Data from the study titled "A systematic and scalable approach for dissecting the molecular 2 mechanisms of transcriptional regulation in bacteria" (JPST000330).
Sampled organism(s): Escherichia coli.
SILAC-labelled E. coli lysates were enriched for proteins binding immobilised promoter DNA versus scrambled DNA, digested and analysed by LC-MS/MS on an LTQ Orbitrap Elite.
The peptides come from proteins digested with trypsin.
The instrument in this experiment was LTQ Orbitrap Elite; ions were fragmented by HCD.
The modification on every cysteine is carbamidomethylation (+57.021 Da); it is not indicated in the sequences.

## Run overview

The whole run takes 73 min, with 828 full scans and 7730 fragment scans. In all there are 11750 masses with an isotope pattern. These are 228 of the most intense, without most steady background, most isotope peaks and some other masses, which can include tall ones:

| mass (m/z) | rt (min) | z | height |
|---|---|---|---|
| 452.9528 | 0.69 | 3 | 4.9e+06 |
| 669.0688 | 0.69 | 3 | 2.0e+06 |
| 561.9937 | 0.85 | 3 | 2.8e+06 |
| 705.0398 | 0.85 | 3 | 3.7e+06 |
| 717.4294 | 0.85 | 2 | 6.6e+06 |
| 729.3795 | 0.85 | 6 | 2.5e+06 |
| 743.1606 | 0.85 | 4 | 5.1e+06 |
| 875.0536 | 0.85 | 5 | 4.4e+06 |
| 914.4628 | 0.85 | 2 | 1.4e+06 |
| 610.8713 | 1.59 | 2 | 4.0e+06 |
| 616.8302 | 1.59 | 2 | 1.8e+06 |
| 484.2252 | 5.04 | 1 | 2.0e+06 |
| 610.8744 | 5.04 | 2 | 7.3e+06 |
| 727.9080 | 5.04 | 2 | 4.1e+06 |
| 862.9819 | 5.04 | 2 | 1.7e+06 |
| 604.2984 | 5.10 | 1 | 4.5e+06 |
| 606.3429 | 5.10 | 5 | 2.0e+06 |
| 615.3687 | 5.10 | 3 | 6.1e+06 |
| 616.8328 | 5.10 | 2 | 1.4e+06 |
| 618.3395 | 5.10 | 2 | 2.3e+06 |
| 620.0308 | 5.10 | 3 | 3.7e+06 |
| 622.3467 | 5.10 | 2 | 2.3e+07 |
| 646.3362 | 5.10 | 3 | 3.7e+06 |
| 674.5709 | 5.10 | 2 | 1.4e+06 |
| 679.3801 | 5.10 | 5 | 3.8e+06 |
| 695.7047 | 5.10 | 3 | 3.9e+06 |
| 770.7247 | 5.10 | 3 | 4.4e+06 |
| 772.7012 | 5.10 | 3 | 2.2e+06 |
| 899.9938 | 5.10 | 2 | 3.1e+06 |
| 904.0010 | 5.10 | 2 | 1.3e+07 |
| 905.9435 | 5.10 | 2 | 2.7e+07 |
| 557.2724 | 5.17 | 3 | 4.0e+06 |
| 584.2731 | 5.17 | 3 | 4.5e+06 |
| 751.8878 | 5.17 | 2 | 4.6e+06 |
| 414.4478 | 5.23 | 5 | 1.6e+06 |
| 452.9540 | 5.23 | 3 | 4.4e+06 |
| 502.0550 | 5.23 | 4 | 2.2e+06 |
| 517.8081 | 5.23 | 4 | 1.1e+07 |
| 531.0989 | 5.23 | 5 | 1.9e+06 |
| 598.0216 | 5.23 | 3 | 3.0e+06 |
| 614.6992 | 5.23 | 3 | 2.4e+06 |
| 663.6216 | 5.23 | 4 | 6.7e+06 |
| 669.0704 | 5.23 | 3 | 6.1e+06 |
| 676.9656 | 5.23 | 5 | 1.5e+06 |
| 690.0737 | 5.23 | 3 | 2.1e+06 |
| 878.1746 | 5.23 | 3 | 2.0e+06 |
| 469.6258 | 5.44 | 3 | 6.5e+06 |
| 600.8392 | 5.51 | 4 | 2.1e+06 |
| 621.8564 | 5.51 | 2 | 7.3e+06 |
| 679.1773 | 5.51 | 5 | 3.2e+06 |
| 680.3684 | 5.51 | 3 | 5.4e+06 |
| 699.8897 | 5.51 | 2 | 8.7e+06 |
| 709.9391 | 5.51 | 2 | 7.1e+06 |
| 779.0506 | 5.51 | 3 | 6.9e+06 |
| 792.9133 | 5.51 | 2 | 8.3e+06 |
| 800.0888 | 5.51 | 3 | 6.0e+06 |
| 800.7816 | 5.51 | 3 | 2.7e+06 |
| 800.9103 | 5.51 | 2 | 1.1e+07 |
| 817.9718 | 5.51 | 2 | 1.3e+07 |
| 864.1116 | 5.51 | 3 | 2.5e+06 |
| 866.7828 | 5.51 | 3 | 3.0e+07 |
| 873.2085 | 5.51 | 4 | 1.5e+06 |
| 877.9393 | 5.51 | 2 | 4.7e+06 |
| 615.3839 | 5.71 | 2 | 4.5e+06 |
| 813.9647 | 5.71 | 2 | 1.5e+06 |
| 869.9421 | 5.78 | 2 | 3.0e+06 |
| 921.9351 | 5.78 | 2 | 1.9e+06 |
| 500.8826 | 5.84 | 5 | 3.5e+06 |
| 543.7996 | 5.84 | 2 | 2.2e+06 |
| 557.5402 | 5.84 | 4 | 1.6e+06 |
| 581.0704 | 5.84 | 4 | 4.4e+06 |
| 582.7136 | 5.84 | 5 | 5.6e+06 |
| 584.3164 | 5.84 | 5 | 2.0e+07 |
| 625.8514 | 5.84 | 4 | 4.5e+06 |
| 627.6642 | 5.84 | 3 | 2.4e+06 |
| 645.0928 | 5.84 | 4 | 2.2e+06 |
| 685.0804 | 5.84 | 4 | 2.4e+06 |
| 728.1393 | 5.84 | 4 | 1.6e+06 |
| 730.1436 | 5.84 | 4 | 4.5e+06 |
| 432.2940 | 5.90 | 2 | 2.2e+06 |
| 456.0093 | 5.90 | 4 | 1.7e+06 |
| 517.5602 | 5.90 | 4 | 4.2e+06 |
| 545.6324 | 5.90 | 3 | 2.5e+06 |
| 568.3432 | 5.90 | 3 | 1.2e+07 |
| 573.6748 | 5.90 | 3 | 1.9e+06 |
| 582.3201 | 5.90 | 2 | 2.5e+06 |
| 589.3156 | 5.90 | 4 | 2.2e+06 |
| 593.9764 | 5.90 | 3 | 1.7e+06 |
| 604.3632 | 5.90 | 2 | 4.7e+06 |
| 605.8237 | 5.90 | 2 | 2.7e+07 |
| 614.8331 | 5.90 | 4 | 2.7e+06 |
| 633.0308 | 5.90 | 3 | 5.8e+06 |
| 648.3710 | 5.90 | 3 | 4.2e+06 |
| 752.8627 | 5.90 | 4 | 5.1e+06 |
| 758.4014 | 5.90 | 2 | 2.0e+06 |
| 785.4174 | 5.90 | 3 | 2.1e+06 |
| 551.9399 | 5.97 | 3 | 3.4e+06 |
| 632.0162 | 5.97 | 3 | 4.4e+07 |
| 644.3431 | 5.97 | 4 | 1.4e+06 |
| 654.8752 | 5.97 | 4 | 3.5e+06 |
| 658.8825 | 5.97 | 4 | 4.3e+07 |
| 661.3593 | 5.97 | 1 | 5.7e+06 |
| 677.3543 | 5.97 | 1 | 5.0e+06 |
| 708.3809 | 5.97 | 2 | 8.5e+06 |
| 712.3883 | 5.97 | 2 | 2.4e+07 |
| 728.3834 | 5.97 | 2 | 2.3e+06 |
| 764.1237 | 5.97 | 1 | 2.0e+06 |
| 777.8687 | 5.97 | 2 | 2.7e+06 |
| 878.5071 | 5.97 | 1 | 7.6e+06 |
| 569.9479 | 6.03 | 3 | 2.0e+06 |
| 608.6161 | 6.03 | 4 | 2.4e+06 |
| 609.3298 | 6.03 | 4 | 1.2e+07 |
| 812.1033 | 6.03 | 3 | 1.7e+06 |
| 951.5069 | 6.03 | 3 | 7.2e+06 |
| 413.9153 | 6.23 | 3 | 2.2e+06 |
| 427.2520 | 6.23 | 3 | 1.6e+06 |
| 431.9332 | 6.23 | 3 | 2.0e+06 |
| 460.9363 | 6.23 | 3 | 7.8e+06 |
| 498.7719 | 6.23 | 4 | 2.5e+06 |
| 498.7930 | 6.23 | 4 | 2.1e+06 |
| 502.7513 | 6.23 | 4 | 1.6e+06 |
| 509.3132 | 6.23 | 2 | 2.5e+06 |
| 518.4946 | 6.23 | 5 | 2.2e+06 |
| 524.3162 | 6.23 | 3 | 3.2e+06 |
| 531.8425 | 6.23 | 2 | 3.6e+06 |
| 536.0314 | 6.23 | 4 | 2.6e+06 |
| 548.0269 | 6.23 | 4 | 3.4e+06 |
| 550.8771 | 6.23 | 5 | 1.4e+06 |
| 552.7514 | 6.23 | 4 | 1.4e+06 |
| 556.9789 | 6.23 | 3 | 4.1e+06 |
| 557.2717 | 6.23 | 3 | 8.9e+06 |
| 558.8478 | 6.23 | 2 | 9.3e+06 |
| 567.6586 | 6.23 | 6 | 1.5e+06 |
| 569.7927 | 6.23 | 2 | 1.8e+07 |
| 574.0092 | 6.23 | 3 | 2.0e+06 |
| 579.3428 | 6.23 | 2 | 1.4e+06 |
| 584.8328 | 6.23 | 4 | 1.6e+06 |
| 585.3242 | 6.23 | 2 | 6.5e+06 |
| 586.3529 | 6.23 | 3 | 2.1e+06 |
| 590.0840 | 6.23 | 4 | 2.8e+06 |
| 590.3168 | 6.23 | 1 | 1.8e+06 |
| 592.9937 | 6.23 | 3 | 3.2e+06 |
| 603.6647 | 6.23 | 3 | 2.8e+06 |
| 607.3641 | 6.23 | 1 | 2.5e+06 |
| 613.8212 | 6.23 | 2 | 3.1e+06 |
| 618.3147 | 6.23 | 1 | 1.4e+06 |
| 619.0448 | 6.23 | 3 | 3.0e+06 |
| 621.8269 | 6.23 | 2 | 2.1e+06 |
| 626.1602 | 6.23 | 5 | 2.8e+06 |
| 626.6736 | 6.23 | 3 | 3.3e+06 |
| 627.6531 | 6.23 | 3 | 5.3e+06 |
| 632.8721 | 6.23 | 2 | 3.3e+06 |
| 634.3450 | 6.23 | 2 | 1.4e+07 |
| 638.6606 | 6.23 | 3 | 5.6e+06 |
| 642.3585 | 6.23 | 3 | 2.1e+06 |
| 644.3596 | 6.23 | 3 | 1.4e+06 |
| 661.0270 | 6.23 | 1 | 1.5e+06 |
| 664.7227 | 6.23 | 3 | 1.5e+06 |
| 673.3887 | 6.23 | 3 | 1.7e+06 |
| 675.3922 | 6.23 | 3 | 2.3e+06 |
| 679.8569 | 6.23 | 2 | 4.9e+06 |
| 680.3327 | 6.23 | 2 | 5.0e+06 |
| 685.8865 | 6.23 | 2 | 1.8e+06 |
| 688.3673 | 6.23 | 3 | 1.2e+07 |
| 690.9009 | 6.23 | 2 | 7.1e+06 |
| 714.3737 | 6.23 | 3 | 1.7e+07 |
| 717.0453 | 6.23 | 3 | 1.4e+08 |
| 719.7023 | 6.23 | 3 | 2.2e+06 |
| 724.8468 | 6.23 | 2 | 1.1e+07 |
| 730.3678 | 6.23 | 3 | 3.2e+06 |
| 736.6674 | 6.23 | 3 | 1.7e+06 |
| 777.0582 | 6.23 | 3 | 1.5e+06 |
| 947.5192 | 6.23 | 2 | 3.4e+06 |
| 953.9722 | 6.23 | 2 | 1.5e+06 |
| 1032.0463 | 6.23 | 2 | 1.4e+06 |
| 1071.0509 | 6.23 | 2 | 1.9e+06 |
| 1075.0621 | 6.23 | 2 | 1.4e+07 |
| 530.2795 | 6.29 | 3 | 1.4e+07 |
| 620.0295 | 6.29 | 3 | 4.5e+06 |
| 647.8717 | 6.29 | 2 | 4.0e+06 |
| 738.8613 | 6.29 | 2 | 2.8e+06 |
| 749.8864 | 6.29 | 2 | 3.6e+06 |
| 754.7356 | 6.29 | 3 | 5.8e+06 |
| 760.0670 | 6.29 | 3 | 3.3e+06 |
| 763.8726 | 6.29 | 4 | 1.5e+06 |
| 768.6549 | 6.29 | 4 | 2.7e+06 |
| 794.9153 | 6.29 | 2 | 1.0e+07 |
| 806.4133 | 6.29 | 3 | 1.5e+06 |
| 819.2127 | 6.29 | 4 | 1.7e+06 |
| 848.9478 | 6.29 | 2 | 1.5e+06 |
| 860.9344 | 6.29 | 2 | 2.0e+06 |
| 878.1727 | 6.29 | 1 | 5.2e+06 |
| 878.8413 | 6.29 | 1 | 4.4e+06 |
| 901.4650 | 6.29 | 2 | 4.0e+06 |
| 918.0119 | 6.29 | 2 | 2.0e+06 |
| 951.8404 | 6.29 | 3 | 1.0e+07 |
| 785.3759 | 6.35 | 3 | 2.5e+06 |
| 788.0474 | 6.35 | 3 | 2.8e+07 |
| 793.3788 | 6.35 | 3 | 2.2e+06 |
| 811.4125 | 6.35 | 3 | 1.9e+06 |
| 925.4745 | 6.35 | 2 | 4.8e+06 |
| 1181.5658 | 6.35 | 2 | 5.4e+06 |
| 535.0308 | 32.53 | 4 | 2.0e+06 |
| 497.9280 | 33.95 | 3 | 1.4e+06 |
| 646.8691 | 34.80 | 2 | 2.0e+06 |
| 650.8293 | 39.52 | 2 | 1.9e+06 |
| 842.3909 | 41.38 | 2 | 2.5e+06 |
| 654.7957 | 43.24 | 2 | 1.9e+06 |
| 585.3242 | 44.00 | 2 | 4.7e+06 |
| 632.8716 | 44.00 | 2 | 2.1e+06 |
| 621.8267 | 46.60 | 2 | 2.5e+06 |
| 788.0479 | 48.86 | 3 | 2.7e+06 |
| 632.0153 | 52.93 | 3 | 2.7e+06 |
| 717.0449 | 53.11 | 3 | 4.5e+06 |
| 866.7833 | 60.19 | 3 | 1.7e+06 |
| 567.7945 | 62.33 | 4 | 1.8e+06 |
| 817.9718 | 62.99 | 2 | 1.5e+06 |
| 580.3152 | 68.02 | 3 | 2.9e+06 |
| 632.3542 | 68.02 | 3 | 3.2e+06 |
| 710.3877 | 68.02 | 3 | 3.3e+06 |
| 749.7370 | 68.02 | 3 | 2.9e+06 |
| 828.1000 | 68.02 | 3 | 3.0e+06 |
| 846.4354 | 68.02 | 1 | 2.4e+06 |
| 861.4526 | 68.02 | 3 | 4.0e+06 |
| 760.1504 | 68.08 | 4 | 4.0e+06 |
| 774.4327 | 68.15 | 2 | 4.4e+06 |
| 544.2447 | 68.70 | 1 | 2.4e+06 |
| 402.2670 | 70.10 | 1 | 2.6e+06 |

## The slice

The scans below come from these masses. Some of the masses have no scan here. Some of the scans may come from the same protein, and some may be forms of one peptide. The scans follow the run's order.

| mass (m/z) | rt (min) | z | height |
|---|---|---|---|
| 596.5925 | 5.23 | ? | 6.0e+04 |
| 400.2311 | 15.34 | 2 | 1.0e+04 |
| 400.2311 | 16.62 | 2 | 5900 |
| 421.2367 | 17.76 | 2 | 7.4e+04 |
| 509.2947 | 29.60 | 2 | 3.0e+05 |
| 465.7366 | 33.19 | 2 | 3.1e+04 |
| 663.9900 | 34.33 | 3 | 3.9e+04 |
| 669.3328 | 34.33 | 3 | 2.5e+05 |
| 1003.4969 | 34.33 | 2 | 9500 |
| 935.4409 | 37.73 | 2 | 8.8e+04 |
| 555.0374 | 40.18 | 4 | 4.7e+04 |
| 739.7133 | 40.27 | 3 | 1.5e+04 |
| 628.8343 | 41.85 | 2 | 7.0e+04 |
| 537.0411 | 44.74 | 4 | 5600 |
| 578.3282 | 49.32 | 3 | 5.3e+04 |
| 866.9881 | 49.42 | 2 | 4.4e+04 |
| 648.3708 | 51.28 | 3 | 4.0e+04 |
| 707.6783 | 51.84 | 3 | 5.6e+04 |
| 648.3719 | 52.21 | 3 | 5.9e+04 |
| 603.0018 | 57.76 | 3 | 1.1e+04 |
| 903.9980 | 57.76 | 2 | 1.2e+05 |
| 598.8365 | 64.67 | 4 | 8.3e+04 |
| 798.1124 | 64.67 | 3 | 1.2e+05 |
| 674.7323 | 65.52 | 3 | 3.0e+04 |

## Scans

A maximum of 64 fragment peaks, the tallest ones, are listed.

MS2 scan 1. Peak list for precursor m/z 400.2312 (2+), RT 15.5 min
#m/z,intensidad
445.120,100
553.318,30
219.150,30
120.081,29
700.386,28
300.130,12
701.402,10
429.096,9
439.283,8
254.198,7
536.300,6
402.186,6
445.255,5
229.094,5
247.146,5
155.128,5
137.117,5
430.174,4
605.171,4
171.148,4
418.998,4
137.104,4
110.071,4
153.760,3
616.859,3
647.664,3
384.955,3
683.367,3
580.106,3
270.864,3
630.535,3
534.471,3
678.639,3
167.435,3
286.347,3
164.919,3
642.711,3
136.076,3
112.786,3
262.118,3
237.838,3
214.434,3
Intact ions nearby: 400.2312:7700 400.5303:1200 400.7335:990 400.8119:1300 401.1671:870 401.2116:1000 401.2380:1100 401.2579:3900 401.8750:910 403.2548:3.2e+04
Possible peptides:
* VFNGGAVK(+8.01) [99%]
Fragment ions: 553.318 = y6; 219.150 = a2; 120.081 = Imm-F; 700.386 = y7; 300.130 = int(NGGA); 439.283 = y5; 254.198 = y2; 536.300 = y6-NH3; 229.094 = int(NGG); 247.146 = b2; 155.128 = y1; 137.117 = y1-H2O; 683.367 = y7-NH3

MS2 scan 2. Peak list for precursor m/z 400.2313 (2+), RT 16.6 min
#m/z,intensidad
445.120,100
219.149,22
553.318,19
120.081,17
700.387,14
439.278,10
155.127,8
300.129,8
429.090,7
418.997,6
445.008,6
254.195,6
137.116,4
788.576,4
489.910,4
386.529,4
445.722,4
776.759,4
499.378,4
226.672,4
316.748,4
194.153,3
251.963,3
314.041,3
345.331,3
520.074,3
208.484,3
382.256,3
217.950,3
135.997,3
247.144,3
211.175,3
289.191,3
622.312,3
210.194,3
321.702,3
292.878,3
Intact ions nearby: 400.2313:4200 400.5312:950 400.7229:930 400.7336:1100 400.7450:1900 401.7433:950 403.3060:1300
Same precursor as scan 1. Recurring here: that scan's b2, y1, y2, y5, y6 and y7.
Possible peptides:
* VFNGGAVK(+8.01) [99%]
Fragment ions: 219.149 = a2; 553.318 = y6; 120.081 = Imm-F; 700.387 = y7; 439.278 = y5; 155.127 = y1; 300.129 = int(NGGA); 254.195 = y2; 137.116 = y1-H2O; 382.256 = y4; 247.144 = b2

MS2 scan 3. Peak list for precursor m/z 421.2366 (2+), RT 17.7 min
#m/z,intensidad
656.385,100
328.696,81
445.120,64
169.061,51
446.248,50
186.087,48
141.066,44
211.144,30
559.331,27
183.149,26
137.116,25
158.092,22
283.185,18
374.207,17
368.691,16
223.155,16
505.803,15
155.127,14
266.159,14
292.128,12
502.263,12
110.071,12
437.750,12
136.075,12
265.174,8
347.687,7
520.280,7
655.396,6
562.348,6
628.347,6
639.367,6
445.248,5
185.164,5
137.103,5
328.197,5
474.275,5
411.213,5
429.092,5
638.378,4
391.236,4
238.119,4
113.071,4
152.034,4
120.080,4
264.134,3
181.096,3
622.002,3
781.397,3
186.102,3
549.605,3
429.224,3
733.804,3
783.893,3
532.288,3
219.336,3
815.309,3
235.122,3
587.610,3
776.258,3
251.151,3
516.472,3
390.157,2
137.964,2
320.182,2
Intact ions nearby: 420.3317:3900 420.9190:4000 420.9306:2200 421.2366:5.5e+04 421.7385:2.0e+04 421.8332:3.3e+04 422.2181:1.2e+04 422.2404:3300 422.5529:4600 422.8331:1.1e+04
Possible peptides:
* ANPLYQK(+8.01) [99%]
Fragment ions: 656.385 = y5; 328.696 = y5²⁺; 169.061 = b2-NH3; 446.248 = y3; 186.087 = b2; 211.144 = int(PL); 559.331 = y4; 183.149 = int(PL-CO); 137.116 = y1-H2O; 158.092 = a2; 283.185 = y2; 374.207 = int(PLY); 155.127 = y1; 266.159 = y2-NH3; 292.128 = int(YQ); 502.263 = int(PLYQ); 136.075 = Imm-Y; 265.174 = y2-H2O; 264.134 = int(YQ-CO); 429.224 = y3-NH3; 320.182 = y5-NH3²⁺

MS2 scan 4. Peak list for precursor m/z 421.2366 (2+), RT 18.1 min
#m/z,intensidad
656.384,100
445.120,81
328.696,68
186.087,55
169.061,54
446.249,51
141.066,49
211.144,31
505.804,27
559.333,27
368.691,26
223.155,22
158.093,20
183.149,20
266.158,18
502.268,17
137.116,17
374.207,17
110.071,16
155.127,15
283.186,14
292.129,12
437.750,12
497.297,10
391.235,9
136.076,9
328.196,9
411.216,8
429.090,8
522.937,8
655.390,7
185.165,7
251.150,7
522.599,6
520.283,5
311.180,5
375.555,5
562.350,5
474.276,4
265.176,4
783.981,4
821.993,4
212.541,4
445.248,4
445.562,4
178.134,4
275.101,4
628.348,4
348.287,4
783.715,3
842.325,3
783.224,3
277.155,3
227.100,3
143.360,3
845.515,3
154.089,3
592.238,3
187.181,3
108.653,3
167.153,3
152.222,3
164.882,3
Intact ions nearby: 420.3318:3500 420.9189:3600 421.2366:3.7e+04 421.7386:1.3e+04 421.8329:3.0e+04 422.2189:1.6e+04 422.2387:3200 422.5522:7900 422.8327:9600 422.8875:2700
Same precursor as scan 3 and at about the same time. Recurring here: scan 3's b2, y1, y2, y3, y4, y5 and y5²⁺.
Possible peptides:
* ANPLYQK(+8.01) [99%]
Fragment ions: 656.384 = y5; 328.696 = y5²⁺; 186.087 = b2; 169.061 = b2-NH3; 446.249 = y3; 211.144 = int(PL); 559.333 = y4; 158.093 = a2; 183.149 = int(PL-CO); 266.158 = y2-NH3; 502.268 = int(PLYQ); 137.116 = y1-H2O; 374.207 = int(PLY); 155.127 = y1; 283.186 = y2; 292.129 = int(YQ); 136.076 = Imm-Y; 265.176 = y2-H2O; 277.155 = int(LY)

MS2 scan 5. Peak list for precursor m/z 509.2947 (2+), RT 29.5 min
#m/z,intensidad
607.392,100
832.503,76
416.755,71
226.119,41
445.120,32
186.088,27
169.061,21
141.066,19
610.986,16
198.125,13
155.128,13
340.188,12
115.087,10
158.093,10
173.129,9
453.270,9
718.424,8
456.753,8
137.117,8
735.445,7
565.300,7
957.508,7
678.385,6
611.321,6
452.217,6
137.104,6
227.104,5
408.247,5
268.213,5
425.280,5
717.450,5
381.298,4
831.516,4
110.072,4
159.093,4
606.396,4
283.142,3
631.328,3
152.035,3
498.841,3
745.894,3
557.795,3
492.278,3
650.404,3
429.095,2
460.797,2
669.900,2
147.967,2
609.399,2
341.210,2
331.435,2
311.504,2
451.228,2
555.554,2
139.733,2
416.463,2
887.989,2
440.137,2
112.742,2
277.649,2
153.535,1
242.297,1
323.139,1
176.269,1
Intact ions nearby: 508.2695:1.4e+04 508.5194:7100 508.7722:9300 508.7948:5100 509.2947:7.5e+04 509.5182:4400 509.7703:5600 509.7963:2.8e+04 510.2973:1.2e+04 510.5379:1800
Possible peptides:
* ANPQPELLK(+8.01) [99%]
Fragment ions: 607.392 = y5; 832.503 = y7; 416.755 = y7²⁺; 226.119 = int(PQ); 186.088 = b2; 169.061 = b2-NH3; 198.125 = int(PQ-CO); 155.128 = y1; 340.188 = int(PEL); 158.093 = a2; 453.270 = int(PELL); 718.424 = y6-NH3; 137.117 = y1-H2O; 735.445 = y6; 565.300 = int(PQPEL); 678.385 = int(PQPELL); 452.217 = int(PQPE); 227.104 = int(PE); 408.247 = y7-NH3²⁺; 268.213 = y2; 717.450 = y6-H2O; 381.298 = y3; 283.142 = b3

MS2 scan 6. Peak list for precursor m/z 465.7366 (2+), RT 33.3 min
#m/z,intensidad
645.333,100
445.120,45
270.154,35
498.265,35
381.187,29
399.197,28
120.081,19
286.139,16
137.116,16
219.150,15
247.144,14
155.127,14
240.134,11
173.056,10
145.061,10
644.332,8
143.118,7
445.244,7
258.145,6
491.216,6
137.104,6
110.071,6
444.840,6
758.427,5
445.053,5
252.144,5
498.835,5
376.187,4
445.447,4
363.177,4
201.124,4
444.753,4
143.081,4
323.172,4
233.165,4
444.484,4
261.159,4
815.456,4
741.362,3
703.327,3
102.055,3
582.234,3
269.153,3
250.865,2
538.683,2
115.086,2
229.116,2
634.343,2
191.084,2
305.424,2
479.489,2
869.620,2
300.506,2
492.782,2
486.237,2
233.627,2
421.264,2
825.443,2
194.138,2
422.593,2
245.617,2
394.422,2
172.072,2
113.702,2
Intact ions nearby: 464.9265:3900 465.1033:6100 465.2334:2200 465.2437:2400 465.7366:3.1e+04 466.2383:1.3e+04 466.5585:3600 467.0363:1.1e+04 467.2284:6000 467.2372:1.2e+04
Possible peptides:
* DGIFVEDK(+8.01) [99%]
Fragment ions: 645.333 = y5; 270.154 = y2; 498.265 = y4; 381.187 = y3-H2O; 399.197 = y3; 120.081 = Imm-F; 286.139 = b3; 137.116 = y1-H2O; 219.150 = int(FV-CO); 247.144 = int(FV); 155.127 = y1; 173.056 = b2; 145.061 = a2; 258.145 = a3; 491.216 = int(FVED); 252.144 = y2-H2O; 376.187 = int(FVE); 201.124 = int(VE-CO); 323.172 = y5²⁺; 233.165 = int(IF-CO); 261.159 = int(IF); 102.055 = Imm-E; 229.116 = int(VE)

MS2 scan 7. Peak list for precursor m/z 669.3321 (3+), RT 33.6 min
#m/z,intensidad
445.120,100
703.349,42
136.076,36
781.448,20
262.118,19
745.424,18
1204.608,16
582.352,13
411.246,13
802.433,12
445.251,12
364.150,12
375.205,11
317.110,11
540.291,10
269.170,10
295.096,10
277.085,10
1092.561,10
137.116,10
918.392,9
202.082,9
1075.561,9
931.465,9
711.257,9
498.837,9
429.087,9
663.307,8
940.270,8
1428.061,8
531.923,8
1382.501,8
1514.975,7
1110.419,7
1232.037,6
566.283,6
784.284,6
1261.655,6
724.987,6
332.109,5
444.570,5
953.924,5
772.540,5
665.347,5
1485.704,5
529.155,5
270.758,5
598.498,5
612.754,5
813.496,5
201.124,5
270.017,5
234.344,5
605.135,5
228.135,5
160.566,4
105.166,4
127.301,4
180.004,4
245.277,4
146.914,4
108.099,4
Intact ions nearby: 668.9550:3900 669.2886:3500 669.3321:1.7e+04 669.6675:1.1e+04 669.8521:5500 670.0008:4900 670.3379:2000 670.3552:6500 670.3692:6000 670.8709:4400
Possible peptides:
* K(+8.01)FVQAYQSDEVYEAANK(+8.01) [99%]
Fragment ions: 703.349 = y6; 136.076 = Imm-Y; 745.424 = b6; 582.352 = b5; 411.246 = y4; 802.433 = y7; 364.150 = int(YEA); 375.205 = int(FVQ); 540.291 = y5; 269.170 = y2; 137.116 = y1-H2O; 931.465 = y8; 332.109 = int(SDE)

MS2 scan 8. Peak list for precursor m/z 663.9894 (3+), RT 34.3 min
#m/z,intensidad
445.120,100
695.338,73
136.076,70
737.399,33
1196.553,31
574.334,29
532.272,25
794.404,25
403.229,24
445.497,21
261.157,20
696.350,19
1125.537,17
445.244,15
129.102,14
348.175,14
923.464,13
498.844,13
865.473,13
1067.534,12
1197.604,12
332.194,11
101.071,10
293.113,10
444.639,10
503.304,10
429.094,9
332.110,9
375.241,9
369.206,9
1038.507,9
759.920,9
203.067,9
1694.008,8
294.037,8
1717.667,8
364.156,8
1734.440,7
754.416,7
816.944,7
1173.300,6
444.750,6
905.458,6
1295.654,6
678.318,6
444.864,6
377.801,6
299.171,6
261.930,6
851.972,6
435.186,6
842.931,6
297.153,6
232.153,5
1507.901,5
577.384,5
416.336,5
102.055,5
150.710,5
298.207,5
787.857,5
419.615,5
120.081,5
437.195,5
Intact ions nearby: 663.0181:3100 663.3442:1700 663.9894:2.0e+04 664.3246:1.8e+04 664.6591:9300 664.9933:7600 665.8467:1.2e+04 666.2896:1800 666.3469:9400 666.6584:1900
Possible peptides:
* KFVQAYQSDEVYEAANK [99%]
Fragment ions: 695.338 = y6; 136.076 = Imm-Y; 737.399 = b6; 1196.553 = b10; 574.334 = b5; 532.272 = y5; 794.404 = y7; 403.229 = y4; 261.157 = y2; 129.102 = y1-H2O; 348.175 = y6²⁺; 923.464 = y8; 865.473 = b7; 1067.534 = b9; 332.194 = y3; 101.071 = Imm-Q; 293.113 = int(YE); 503.304 = b4; 332.110 = int(SDE); 375.241 = b3; 369.206 = b6²⁺; 203.067 = int(SD); 678.318 = y6-NH3; 299.171 = int(VQA); 435.186 = int(YEAA); 102.055 = Imm-E; 120.081 = Imm-F

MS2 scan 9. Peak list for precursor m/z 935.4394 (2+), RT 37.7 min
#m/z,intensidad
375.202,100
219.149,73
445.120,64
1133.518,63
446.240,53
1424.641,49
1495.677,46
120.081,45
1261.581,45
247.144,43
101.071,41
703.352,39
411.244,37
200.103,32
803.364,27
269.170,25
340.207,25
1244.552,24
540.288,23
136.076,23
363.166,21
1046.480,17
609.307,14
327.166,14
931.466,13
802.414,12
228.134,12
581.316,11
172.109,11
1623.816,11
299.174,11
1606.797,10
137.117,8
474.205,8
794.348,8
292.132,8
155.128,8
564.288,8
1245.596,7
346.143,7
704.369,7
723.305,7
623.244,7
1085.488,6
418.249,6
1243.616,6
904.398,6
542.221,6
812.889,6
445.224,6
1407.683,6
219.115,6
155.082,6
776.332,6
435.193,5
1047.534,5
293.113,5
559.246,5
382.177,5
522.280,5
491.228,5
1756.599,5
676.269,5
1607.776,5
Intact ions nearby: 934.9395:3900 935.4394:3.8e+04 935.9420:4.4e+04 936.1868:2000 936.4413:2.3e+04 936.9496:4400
Compared with scan 7, the neutral mass is about 136.11 Da lighter. Shared peaks include that scan's y2, y4, y5, y6 and y8. Moved by the same mass: that scan's b5 to 446.240 (b4 here), b6 to 609.307 (b5 here).
Possible peptides:
* FVQAYQSDEVYEAANK(+8.01) [99%]
Fragment ions: 375.202 = b3; 219.149 = a2; 1133.518 = y10; 446.240 = b4; 1424.641 = y12; 1495.677 = y13; 120.081 = Imm-F; 1261.581 = y11; 247.144 = b2; 101.071 = Imm-Q; 703.352 = y6; 411.244 = y4; 200.103 = int(QA); 803.364 = y14-H2O²⁺; 269.170 = y2; 340.207 = y3; 1244.552 = y11-NH3; 540.288 = y5; 136.076 = Imm-Y; 363.166 = int(QAY); 1046.480 = y9; 609.307 = b5; 931.466 = y8; 802.414 = y7; 228.134 = int(VQ); 172.109 = int(QA-CO); 299.174 = int(VQA); 137.117 = y1-H2O; 155.128 = y1; 293.113 = int(YE); 522.280 = y5-H2O; 491.228 = int(QAYQ)

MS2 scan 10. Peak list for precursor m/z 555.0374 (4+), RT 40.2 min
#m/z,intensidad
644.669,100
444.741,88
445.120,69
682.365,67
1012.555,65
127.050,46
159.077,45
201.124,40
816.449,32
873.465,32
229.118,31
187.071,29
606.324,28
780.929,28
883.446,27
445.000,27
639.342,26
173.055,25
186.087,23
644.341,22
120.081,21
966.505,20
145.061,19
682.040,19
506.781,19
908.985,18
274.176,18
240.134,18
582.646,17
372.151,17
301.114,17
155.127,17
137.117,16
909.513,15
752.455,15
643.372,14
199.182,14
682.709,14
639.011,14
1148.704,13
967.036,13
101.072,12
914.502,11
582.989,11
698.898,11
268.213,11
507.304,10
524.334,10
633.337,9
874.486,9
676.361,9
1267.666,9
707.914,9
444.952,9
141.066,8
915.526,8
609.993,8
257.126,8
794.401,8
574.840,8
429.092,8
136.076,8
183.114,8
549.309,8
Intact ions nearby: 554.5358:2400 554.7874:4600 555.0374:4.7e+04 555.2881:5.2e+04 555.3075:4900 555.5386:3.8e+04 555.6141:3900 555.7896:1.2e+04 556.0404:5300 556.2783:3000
Possible peptides:
* GDIDANAFQHK(+8.01)PYLDQQLK(+8.01) [99%]
Fragment ions: 644.669 = y16³⁺; 682.365 = y17³⁺; 1012.555 = y8; 159.077 = int(DA-CO); 201.124 = int(DI-CO); 816.449 = y13²⁺; 873.465 = y14²⁺; 229.118 = int(DI); 187.071 = int(DA); 606.324 = y15³⁺; 780.929 = y12²⁺; 173.055 = b2; 186.087 = int(AN); 120.081 = Imm-F; 966.505 = y16²⁺; 145.061 = a2; 506.781 = y8²⁺; 908.985 = y15²⁺; 274.176 = int(HK(+8.01)); 582.646 = y14³⁺; 372.151 = int(DQQ); 301.114 = int(DAN); 155.127 = y1; 137.117 = y1-H2O; 643.372 = y10²⁺; 101.072 = Imm-Q; 268.213 = y2; 507.304 = y4-NH3; 524.334 = y4; 257.126 = int(QQ); 574.840 = y9²⁺; 136.076 = Imm-Y

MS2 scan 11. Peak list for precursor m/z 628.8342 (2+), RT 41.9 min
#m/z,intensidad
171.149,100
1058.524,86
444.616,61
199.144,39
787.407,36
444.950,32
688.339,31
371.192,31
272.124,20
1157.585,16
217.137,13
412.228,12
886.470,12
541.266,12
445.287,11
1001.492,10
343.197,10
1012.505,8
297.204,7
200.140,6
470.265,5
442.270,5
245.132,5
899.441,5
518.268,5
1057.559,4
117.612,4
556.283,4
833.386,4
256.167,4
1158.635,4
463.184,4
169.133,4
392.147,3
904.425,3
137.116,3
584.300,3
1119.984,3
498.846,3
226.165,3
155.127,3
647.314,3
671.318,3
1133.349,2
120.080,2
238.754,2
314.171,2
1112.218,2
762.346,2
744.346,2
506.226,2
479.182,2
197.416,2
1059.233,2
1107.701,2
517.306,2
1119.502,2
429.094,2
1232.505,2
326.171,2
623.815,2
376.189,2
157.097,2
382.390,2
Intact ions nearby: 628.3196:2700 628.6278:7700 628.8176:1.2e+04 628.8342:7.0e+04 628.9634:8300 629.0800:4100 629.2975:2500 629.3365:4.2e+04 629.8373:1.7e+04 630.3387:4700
Possible peptides:
* VVGDVVFEDAAK(+8.01) [99%]
Fragment ions: 171.149 = a2; 1058.524 = y10; 199.144 = b2; 787.407 = y7; 688.339 = y6; 371.192 = b4; 272.124 = int(VGD); 1157.585 = y11; 412.228 = y4; 886.470 = y8; 541.266 = y5; 1001.492 = y9; 343.197 = a4; 297.204 = y3; 470.265 = b5; 256.167 = b3; 463.184 = int(FEDA); 392.147 = int(FED); 137.116 = y1-H2O; 226.165 = y2; 155.127 = y1; 671.318 = y6-NH3; 120.080 = Imm-F; 314.171 = int(DVV); 376.189 = int(VFE); 157.097 = int(VG)

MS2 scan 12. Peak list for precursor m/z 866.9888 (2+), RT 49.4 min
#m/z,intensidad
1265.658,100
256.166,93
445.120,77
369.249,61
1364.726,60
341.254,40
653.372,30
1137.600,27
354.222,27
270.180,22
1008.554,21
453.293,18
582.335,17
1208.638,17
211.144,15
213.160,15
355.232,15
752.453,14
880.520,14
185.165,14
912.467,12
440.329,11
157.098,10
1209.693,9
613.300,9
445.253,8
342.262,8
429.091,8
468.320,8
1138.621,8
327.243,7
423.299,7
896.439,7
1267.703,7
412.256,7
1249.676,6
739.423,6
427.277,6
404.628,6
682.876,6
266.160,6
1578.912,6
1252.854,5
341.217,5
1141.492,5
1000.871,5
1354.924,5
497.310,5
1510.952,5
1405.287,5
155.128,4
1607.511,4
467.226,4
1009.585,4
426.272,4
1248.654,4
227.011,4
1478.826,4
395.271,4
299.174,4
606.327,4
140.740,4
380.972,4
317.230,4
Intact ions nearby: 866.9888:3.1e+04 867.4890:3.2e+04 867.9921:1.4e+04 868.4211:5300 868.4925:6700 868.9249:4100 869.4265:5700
Possible peptides:
* VGVIVGAEQQVAEVAQK(+8.01) [99%]
Fragment ions: 1265.658 = y12; 256.166 = b3; 369.249 = b4; 1364.726 = y13; 341.254 = a4; 653.372 = y6; 1137.600 = y10; 354.222 = y3; 270.180 = int(GVI); 1008.554 = y9; 453.293 = y4; 582.335 = y5; 1208.638 = y11; 213.160 = int(VI); 185.165 = int(VI-CO); 157.098 = b2; 468.320 = b5; 682.876 = y13²⁺; 266.160 = y2-NH3; 341.217 = int(IVGA); 155.128 = y1; 299.174 = int(QVA)

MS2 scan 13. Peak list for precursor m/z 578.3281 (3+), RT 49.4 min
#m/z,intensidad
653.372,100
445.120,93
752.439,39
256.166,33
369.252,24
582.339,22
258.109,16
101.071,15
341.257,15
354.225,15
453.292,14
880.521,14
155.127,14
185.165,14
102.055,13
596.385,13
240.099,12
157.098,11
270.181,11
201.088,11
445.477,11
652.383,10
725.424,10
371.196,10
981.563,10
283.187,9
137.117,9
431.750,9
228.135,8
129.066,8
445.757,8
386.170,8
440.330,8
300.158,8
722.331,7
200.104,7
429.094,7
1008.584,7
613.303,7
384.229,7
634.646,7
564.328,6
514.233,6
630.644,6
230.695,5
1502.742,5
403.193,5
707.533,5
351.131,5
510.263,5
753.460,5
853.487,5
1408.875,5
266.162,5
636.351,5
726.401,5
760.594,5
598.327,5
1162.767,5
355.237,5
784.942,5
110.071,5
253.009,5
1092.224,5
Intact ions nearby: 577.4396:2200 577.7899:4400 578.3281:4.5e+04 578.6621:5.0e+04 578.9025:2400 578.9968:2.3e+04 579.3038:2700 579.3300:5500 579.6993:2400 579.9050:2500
The same neutral mass as scan 12, at another charge and at about the same time. The peaks in common include that scan's b2, b3, b4, y1, y3, y4, y5 and y6.
Possible peptides:
* VGVIVGAEQQVAEVAQK(+8.01) [99%]
Fragment ions: 653.372 = y6; 752.439 = y7; 256.166 = b3; 369.252 = b4; 582.339 = y5; 258.109 = int(EQ); 101.071 = Imm-Q; 341.257 = a4; 354.225 = y3; 453.292 = y4; 155.127 = y1; 102.055 = Imm-E; 596.385 = b7; 240.099 = int(EQ-H2O); 157.098 = b2; 270.181 = int(GVI); 201.088 = int(AE); 725.424 = b8; 371.196 = int(AEVA); 283.187 = y2; 137.117 = y1-H2O; 431.750 = y8-H2O²⁺; 228.135 = int(QV); 129.066 = int(GA); 386.170 = int(EQQ); 300.158 = int(VAE); 200.104 = int(AQ); 564.328 = y5-H2O; 853.487 = b9; 266.162 = y2-NH3; 636.351 = y6-NH3

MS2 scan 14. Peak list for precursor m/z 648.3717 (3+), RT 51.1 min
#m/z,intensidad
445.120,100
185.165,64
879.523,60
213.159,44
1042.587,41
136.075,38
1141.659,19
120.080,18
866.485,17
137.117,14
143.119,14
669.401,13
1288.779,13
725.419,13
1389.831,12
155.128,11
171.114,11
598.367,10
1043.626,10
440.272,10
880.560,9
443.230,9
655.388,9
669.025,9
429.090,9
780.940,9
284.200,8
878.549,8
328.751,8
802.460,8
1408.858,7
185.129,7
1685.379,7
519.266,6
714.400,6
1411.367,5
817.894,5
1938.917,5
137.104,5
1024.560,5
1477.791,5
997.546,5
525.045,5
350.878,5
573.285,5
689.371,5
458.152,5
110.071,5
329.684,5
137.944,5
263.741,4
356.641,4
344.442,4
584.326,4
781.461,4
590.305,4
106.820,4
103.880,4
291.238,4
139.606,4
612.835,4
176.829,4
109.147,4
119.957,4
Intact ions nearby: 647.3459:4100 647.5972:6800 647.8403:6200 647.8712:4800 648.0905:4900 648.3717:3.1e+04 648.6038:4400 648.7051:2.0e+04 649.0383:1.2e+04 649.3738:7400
Possible peptides:
* LVAVGNTFVYPIAGYSK(+8.01)K(+8.01) [99%]
Fragment ions: 185.165 = a2; 879.523 = y8; 213.159 = b2; 1042.587 = y9; 136.075 = Imm-Y; 1141.659 = y10; 120.080 = Imm-F; 137.117 = y1-H2O; 143.119 = int(VA-CO); 669.401 = y6; 155.128 = y1; 171.114 = int(VA); 598.367 = y5; 440.272 = y8²⁺; 655.388 = b7; 780.940 = y14²⁺; 284.200 = b3; 802.460 = b8; 185.129 = int(IA); 1024.560 = y9-H2O; 291.238 = y2

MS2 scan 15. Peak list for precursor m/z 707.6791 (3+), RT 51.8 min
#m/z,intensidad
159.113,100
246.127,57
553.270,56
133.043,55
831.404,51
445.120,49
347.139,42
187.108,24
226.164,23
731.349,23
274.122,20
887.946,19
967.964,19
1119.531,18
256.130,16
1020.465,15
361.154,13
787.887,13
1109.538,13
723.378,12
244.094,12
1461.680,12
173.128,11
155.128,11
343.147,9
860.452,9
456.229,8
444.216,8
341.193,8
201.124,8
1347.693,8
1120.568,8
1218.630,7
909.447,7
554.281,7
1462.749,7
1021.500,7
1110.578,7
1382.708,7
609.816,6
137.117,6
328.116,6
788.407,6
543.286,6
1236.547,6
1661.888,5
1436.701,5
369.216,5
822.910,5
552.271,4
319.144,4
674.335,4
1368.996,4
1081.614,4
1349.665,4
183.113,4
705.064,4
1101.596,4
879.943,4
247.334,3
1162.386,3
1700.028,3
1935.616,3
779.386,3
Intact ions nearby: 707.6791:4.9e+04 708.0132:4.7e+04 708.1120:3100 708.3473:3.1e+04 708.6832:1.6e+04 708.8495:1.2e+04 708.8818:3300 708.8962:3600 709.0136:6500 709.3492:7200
Possible peptides:
* SVCISINEVVCHGIPDDAK(+8.01) [99%]
Fragment ions: 159.113 = a2; 246.127 = int(CI-CO); 553.270 = y5; 133.043 = Imm-C(cam); 831.404 = y15²⁺; 347.139 = b3; 187.108 = b2; 226.164 = y2; 731.349 = y13²⁺; 274.122 = int(CI); 887.946 = y16²⁺; 967.964 = y17²⁺; 1119.531 = y10; 1020.465 = y9; 361.154 = int(CIS); 787.887 = y14²⁺; 723.378 = y7; 244.094 = int(NE); 1461.680 = y13; 173.128 = int(IS-CO); 155.128 = y1; 343.147 = int(CIS-H2O); 860.452 = y8; 341.193 = y3; 201.124 = int(IS); 609.816 = y11²⁺; 137.117 = y1-H2O; 328.116 = int(PDD); 319.144 = a3; 674.335 = y12²⁺; 183.113 = int(IS-H2O); 779.386 = y14-NH3²⁺

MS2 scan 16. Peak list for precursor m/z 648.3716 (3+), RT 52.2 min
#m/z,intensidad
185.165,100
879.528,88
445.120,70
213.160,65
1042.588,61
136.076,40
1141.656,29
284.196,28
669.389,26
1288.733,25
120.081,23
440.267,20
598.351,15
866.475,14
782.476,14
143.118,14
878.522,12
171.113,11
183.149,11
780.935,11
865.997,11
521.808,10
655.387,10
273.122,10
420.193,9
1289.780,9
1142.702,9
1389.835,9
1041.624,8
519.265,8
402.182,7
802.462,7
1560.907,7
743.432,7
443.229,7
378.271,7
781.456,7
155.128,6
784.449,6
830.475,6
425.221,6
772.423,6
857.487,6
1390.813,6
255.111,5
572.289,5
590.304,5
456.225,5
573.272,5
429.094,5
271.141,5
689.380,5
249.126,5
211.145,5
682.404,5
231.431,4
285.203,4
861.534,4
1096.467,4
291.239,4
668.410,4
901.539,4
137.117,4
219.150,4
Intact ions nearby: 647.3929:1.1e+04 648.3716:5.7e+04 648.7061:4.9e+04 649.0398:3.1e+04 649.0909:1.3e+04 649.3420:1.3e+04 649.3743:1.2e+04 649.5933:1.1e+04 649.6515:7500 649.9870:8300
Same precursor as scan 14. The peaks in common include that scan's y1, y2, y6, y8, y8²⁺, y9, y10 and y14²⁺.
Possible peptides:
* LVAVGNTFVYPIAGYSK(+8.01)K(+8.01) [99%]
Fragment ions: 185.165 = a2; 879.528 = y8; 213.160 = b2; 1042.588 = y9; 136.076 = Imm-Y; 1141.656 = y10; 284.196 = b3; 669.389 = y6; 1288.733 = y11; 120.081 = Imm-F; 440.267 = y8²⁺; 598.351 = y5; 782.476 = y7; 143.118 = int(VA-CO); 171.113 = int(VA); 183.149 = int(PI-CO); 780.935 = y14²⁺; 521.808 = y9²⁺; 655.387 = b7; 273.122 = int(GNT); 378.271 = y3; 155.128 = y1; 784.449 = b8-H2O; 772.423 = y14-NH3²⁺; 255.111 = int(GNT-H2O); 271.141 = int(VGN); 249.126 = int(TF); 211.145 = int(PI); 291.239 = y2; 137.117 = y1-H2O

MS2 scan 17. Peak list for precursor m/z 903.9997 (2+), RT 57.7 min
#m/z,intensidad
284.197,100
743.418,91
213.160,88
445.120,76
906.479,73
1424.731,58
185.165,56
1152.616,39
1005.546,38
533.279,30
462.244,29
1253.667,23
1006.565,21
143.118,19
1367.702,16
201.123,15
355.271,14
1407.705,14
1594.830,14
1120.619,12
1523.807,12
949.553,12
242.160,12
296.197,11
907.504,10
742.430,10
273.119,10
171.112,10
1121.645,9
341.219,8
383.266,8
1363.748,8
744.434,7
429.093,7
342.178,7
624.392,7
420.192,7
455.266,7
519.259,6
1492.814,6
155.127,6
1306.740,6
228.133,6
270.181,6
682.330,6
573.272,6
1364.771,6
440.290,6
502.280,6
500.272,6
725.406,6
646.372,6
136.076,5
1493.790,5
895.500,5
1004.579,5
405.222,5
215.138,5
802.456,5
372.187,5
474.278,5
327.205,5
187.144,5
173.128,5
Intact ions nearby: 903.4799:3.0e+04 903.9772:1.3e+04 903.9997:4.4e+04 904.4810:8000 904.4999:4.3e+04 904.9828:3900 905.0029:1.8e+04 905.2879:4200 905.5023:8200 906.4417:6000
Relative to scan 16, the neutral mass is about 136.11 Da lighter. Shared peaks include that scan's b2, b3 and y1. Moved by the same mass: scan 16's y3 to 242.160 (y2 here), y5 to 462.244 (y4 here), y6 to 533.279 (y5 here), y7 to 646.372 (y6 here), y8 to 743.418 (y7 here).
Possible peptides:
* LVAVGNTFVYPIAGYSK(+8.01) [99%]
Fragment ions: 284.197 = b3; 743.418 = y7; 213.160 = b2; 906.479 = y8; 1424.731 = y13; 185.165 = a2; 1152.616 = y10; 1005.546 = y9; 533.279 = y5; 462.244 = y4; 1253.667 = y11; 143.118 = int(VA-CO); 1367.702 = y12; 355.271 = a4; 1407.705 = y13-NH3; 1594.830 = y15; 1523.807 = y14; 242.160 = y2; 273.119 = int(GNT); 171.112 = int(VA); 383.266 = b4; 342.178 = int(AVGN); 155.127 = y1; 228.133 = int(AVG); 270.181 = int(VAV); 440.290 = b5; 725.406 = y7-H2O; 646.372 = y6; 136.076 = Imm-Y; 895.500 = precursor-NH3²⁺; 405.222 = y3; 802.456 = b8; 372.187 = int(VGNT); 327.205 = int(VAVG)

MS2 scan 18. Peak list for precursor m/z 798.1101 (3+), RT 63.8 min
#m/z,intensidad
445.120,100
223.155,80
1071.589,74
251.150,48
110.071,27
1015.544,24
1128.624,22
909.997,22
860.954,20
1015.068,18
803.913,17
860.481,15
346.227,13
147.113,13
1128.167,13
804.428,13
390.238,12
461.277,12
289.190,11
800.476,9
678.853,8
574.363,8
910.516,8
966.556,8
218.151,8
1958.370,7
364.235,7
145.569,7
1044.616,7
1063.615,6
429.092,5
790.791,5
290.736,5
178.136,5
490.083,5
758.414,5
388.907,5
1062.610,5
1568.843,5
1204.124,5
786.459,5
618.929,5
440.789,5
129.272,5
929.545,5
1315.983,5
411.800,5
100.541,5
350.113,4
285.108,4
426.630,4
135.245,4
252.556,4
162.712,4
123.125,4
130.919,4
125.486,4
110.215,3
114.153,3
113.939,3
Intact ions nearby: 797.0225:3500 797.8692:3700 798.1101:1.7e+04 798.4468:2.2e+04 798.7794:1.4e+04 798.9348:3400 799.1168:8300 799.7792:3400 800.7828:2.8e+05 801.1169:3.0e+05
Possible peptides:
* HIISINDLSRDDLNLVLATAAK [90%]
Fragment ions: 223.155 = a2; 1071.589 = y20²⁺; 251.150 = b2; 110.071 = Imm-H; 909.997 = b16²⁺; 1015.068 = y19²⁺; 803.913 = b14²⁺; 346.227 = b3-H2O; 147.113 = y1; 390.238 = y4; 461.277 = y5; 289.190 = y3; 800.476 = y15²⁺; 574.363 = y6; 966.556 = b17²⁺; 218.151 = y2; 364.235 = b3; 1062.610 = y20-H2O²⁺

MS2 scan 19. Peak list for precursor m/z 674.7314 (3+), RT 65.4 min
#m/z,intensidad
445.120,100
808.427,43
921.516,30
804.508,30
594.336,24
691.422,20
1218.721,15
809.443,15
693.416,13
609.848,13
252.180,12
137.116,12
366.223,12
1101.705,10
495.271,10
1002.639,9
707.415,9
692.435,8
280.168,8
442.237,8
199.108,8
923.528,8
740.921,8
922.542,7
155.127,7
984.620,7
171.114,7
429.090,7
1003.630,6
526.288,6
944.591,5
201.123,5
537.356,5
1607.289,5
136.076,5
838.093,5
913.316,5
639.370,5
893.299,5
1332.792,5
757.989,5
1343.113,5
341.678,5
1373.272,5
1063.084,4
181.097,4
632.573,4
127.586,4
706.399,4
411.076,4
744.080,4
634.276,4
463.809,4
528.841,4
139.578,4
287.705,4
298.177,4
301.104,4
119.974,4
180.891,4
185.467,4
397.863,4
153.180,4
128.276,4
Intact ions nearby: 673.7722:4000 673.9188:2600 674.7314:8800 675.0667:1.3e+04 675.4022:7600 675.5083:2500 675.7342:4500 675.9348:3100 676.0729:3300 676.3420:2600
Possible peptides:
* LK(+8.01)DGVGLLPTVLDVVENPK(+8.01) [99%]
Fragment ions: 808.427 = y7; 921.516 = y8; 804.508 = b8; 594.336 = y5; 691.422 = b7; 609.848 = y11²⁺; 252.180 = y2; 137.116 = y1-H2O; 366.223 = y3; 495.271 = y4; 280.168 = int(PTV-H2O); 155.127 = y1; 526.288 = int(PTVLD); 298.177 = int(PTV)

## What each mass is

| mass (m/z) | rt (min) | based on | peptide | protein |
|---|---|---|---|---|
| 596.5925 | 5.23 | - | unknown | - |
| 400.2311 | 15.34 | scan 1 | VFNGGAVK(+8.01) | metQ |
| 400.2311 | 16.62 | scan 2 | VFNGGAVK(+8.01) | metQ |
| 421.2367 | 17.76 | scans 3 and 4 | ANPLYQK(+8.01) | pyrB |
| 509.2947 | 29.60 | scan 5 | ANPQPELLK(+8.01) | pyrB |
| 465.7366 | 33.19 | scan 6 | DGIFVEDK(+8.01) | metQ |
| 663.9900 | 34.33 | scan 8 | KFVQAYQSDEVYEAANK | metQ |
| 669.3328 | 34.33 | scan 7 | K(+8.01)FVQAYQSDEVYEAANK(+8.01) | metQ |
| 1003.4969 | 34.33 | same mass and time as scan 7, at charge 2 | K(+8.01)FVQAYQSDEVYEAANK(+8.01) | metQ |
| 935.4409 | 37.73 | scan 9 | FVQAYQSDEVYEAANK(+8.01) | metQ |
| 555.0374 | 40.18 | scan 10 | GDIDANAFQHK(+8.01)PYLDQQLK(+8.01) | metQ |
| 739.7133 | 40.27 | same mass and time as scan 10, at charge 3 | GDIDANAFQHK(+8.01)PYLDQQLK(+8.01) | metQ |
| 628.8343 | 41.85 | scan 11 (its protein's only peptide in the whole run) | VVGDVVFEDAAK(+8.01) | folD (rests on one peptide) |
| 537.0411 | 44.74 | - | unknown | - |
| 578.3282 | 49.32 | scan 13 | VGVIVGAEQQVAEVAQK(+8.01) | metQ |
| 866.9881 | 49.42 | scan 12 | VGVIVGAEQQVAEVAQK(+8.01) | metQ |
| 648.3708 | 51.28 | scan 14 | LVAVGNTFVYPIAGYSK(+8.01)K(+8.01) | metQ |
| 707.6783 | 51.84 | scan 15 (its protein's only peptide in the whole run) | SVCISINEVVCHGIPDDAK(+8.01) | map (rests on one peptide) |
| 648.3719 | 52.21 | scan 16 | LVAVGNTFVYPIAGYSK(+8.01)K(+8.01) | metQ |
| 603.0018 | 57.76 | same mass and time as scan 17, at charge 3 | LVAVGNTFVYPIAGYSK(+8.01) | metQ |
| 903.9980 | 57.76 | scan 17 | LVAVGNTFVYPIAGYSK(+8.01) | metQ |
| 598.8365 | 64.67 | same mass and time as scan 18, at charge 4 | HIISINDLSRDDLNLVLATAAK | pyrB |
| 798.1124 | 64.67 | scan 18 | HIISINDLSRDDLNLVLATAAK | pyrB |
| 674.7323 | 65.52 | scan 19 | LK(+8.01)DGVGLLPTVLDVVENPK(+8.01) | metQ |

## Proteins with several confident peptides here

- Scans 1, 2, 6, 7, 8, 9, 10, 12, 13, 14, 16, 17 and 19: 9 peptides of D-methionine-binding lipoprotein MetQ (metQ, P28635). These scans cover residues 35-51, 79-97, 103-120, 157-175, 216-223 and 245-269 of its 271 residues.
- Scans 3, 4, 5 and 18: 3 peptides of Aspartate carbamoyltransferase catalytic subunit (pyrB, P0A788). These scans cover residues 2-30 and 33-41 of its 311 residues.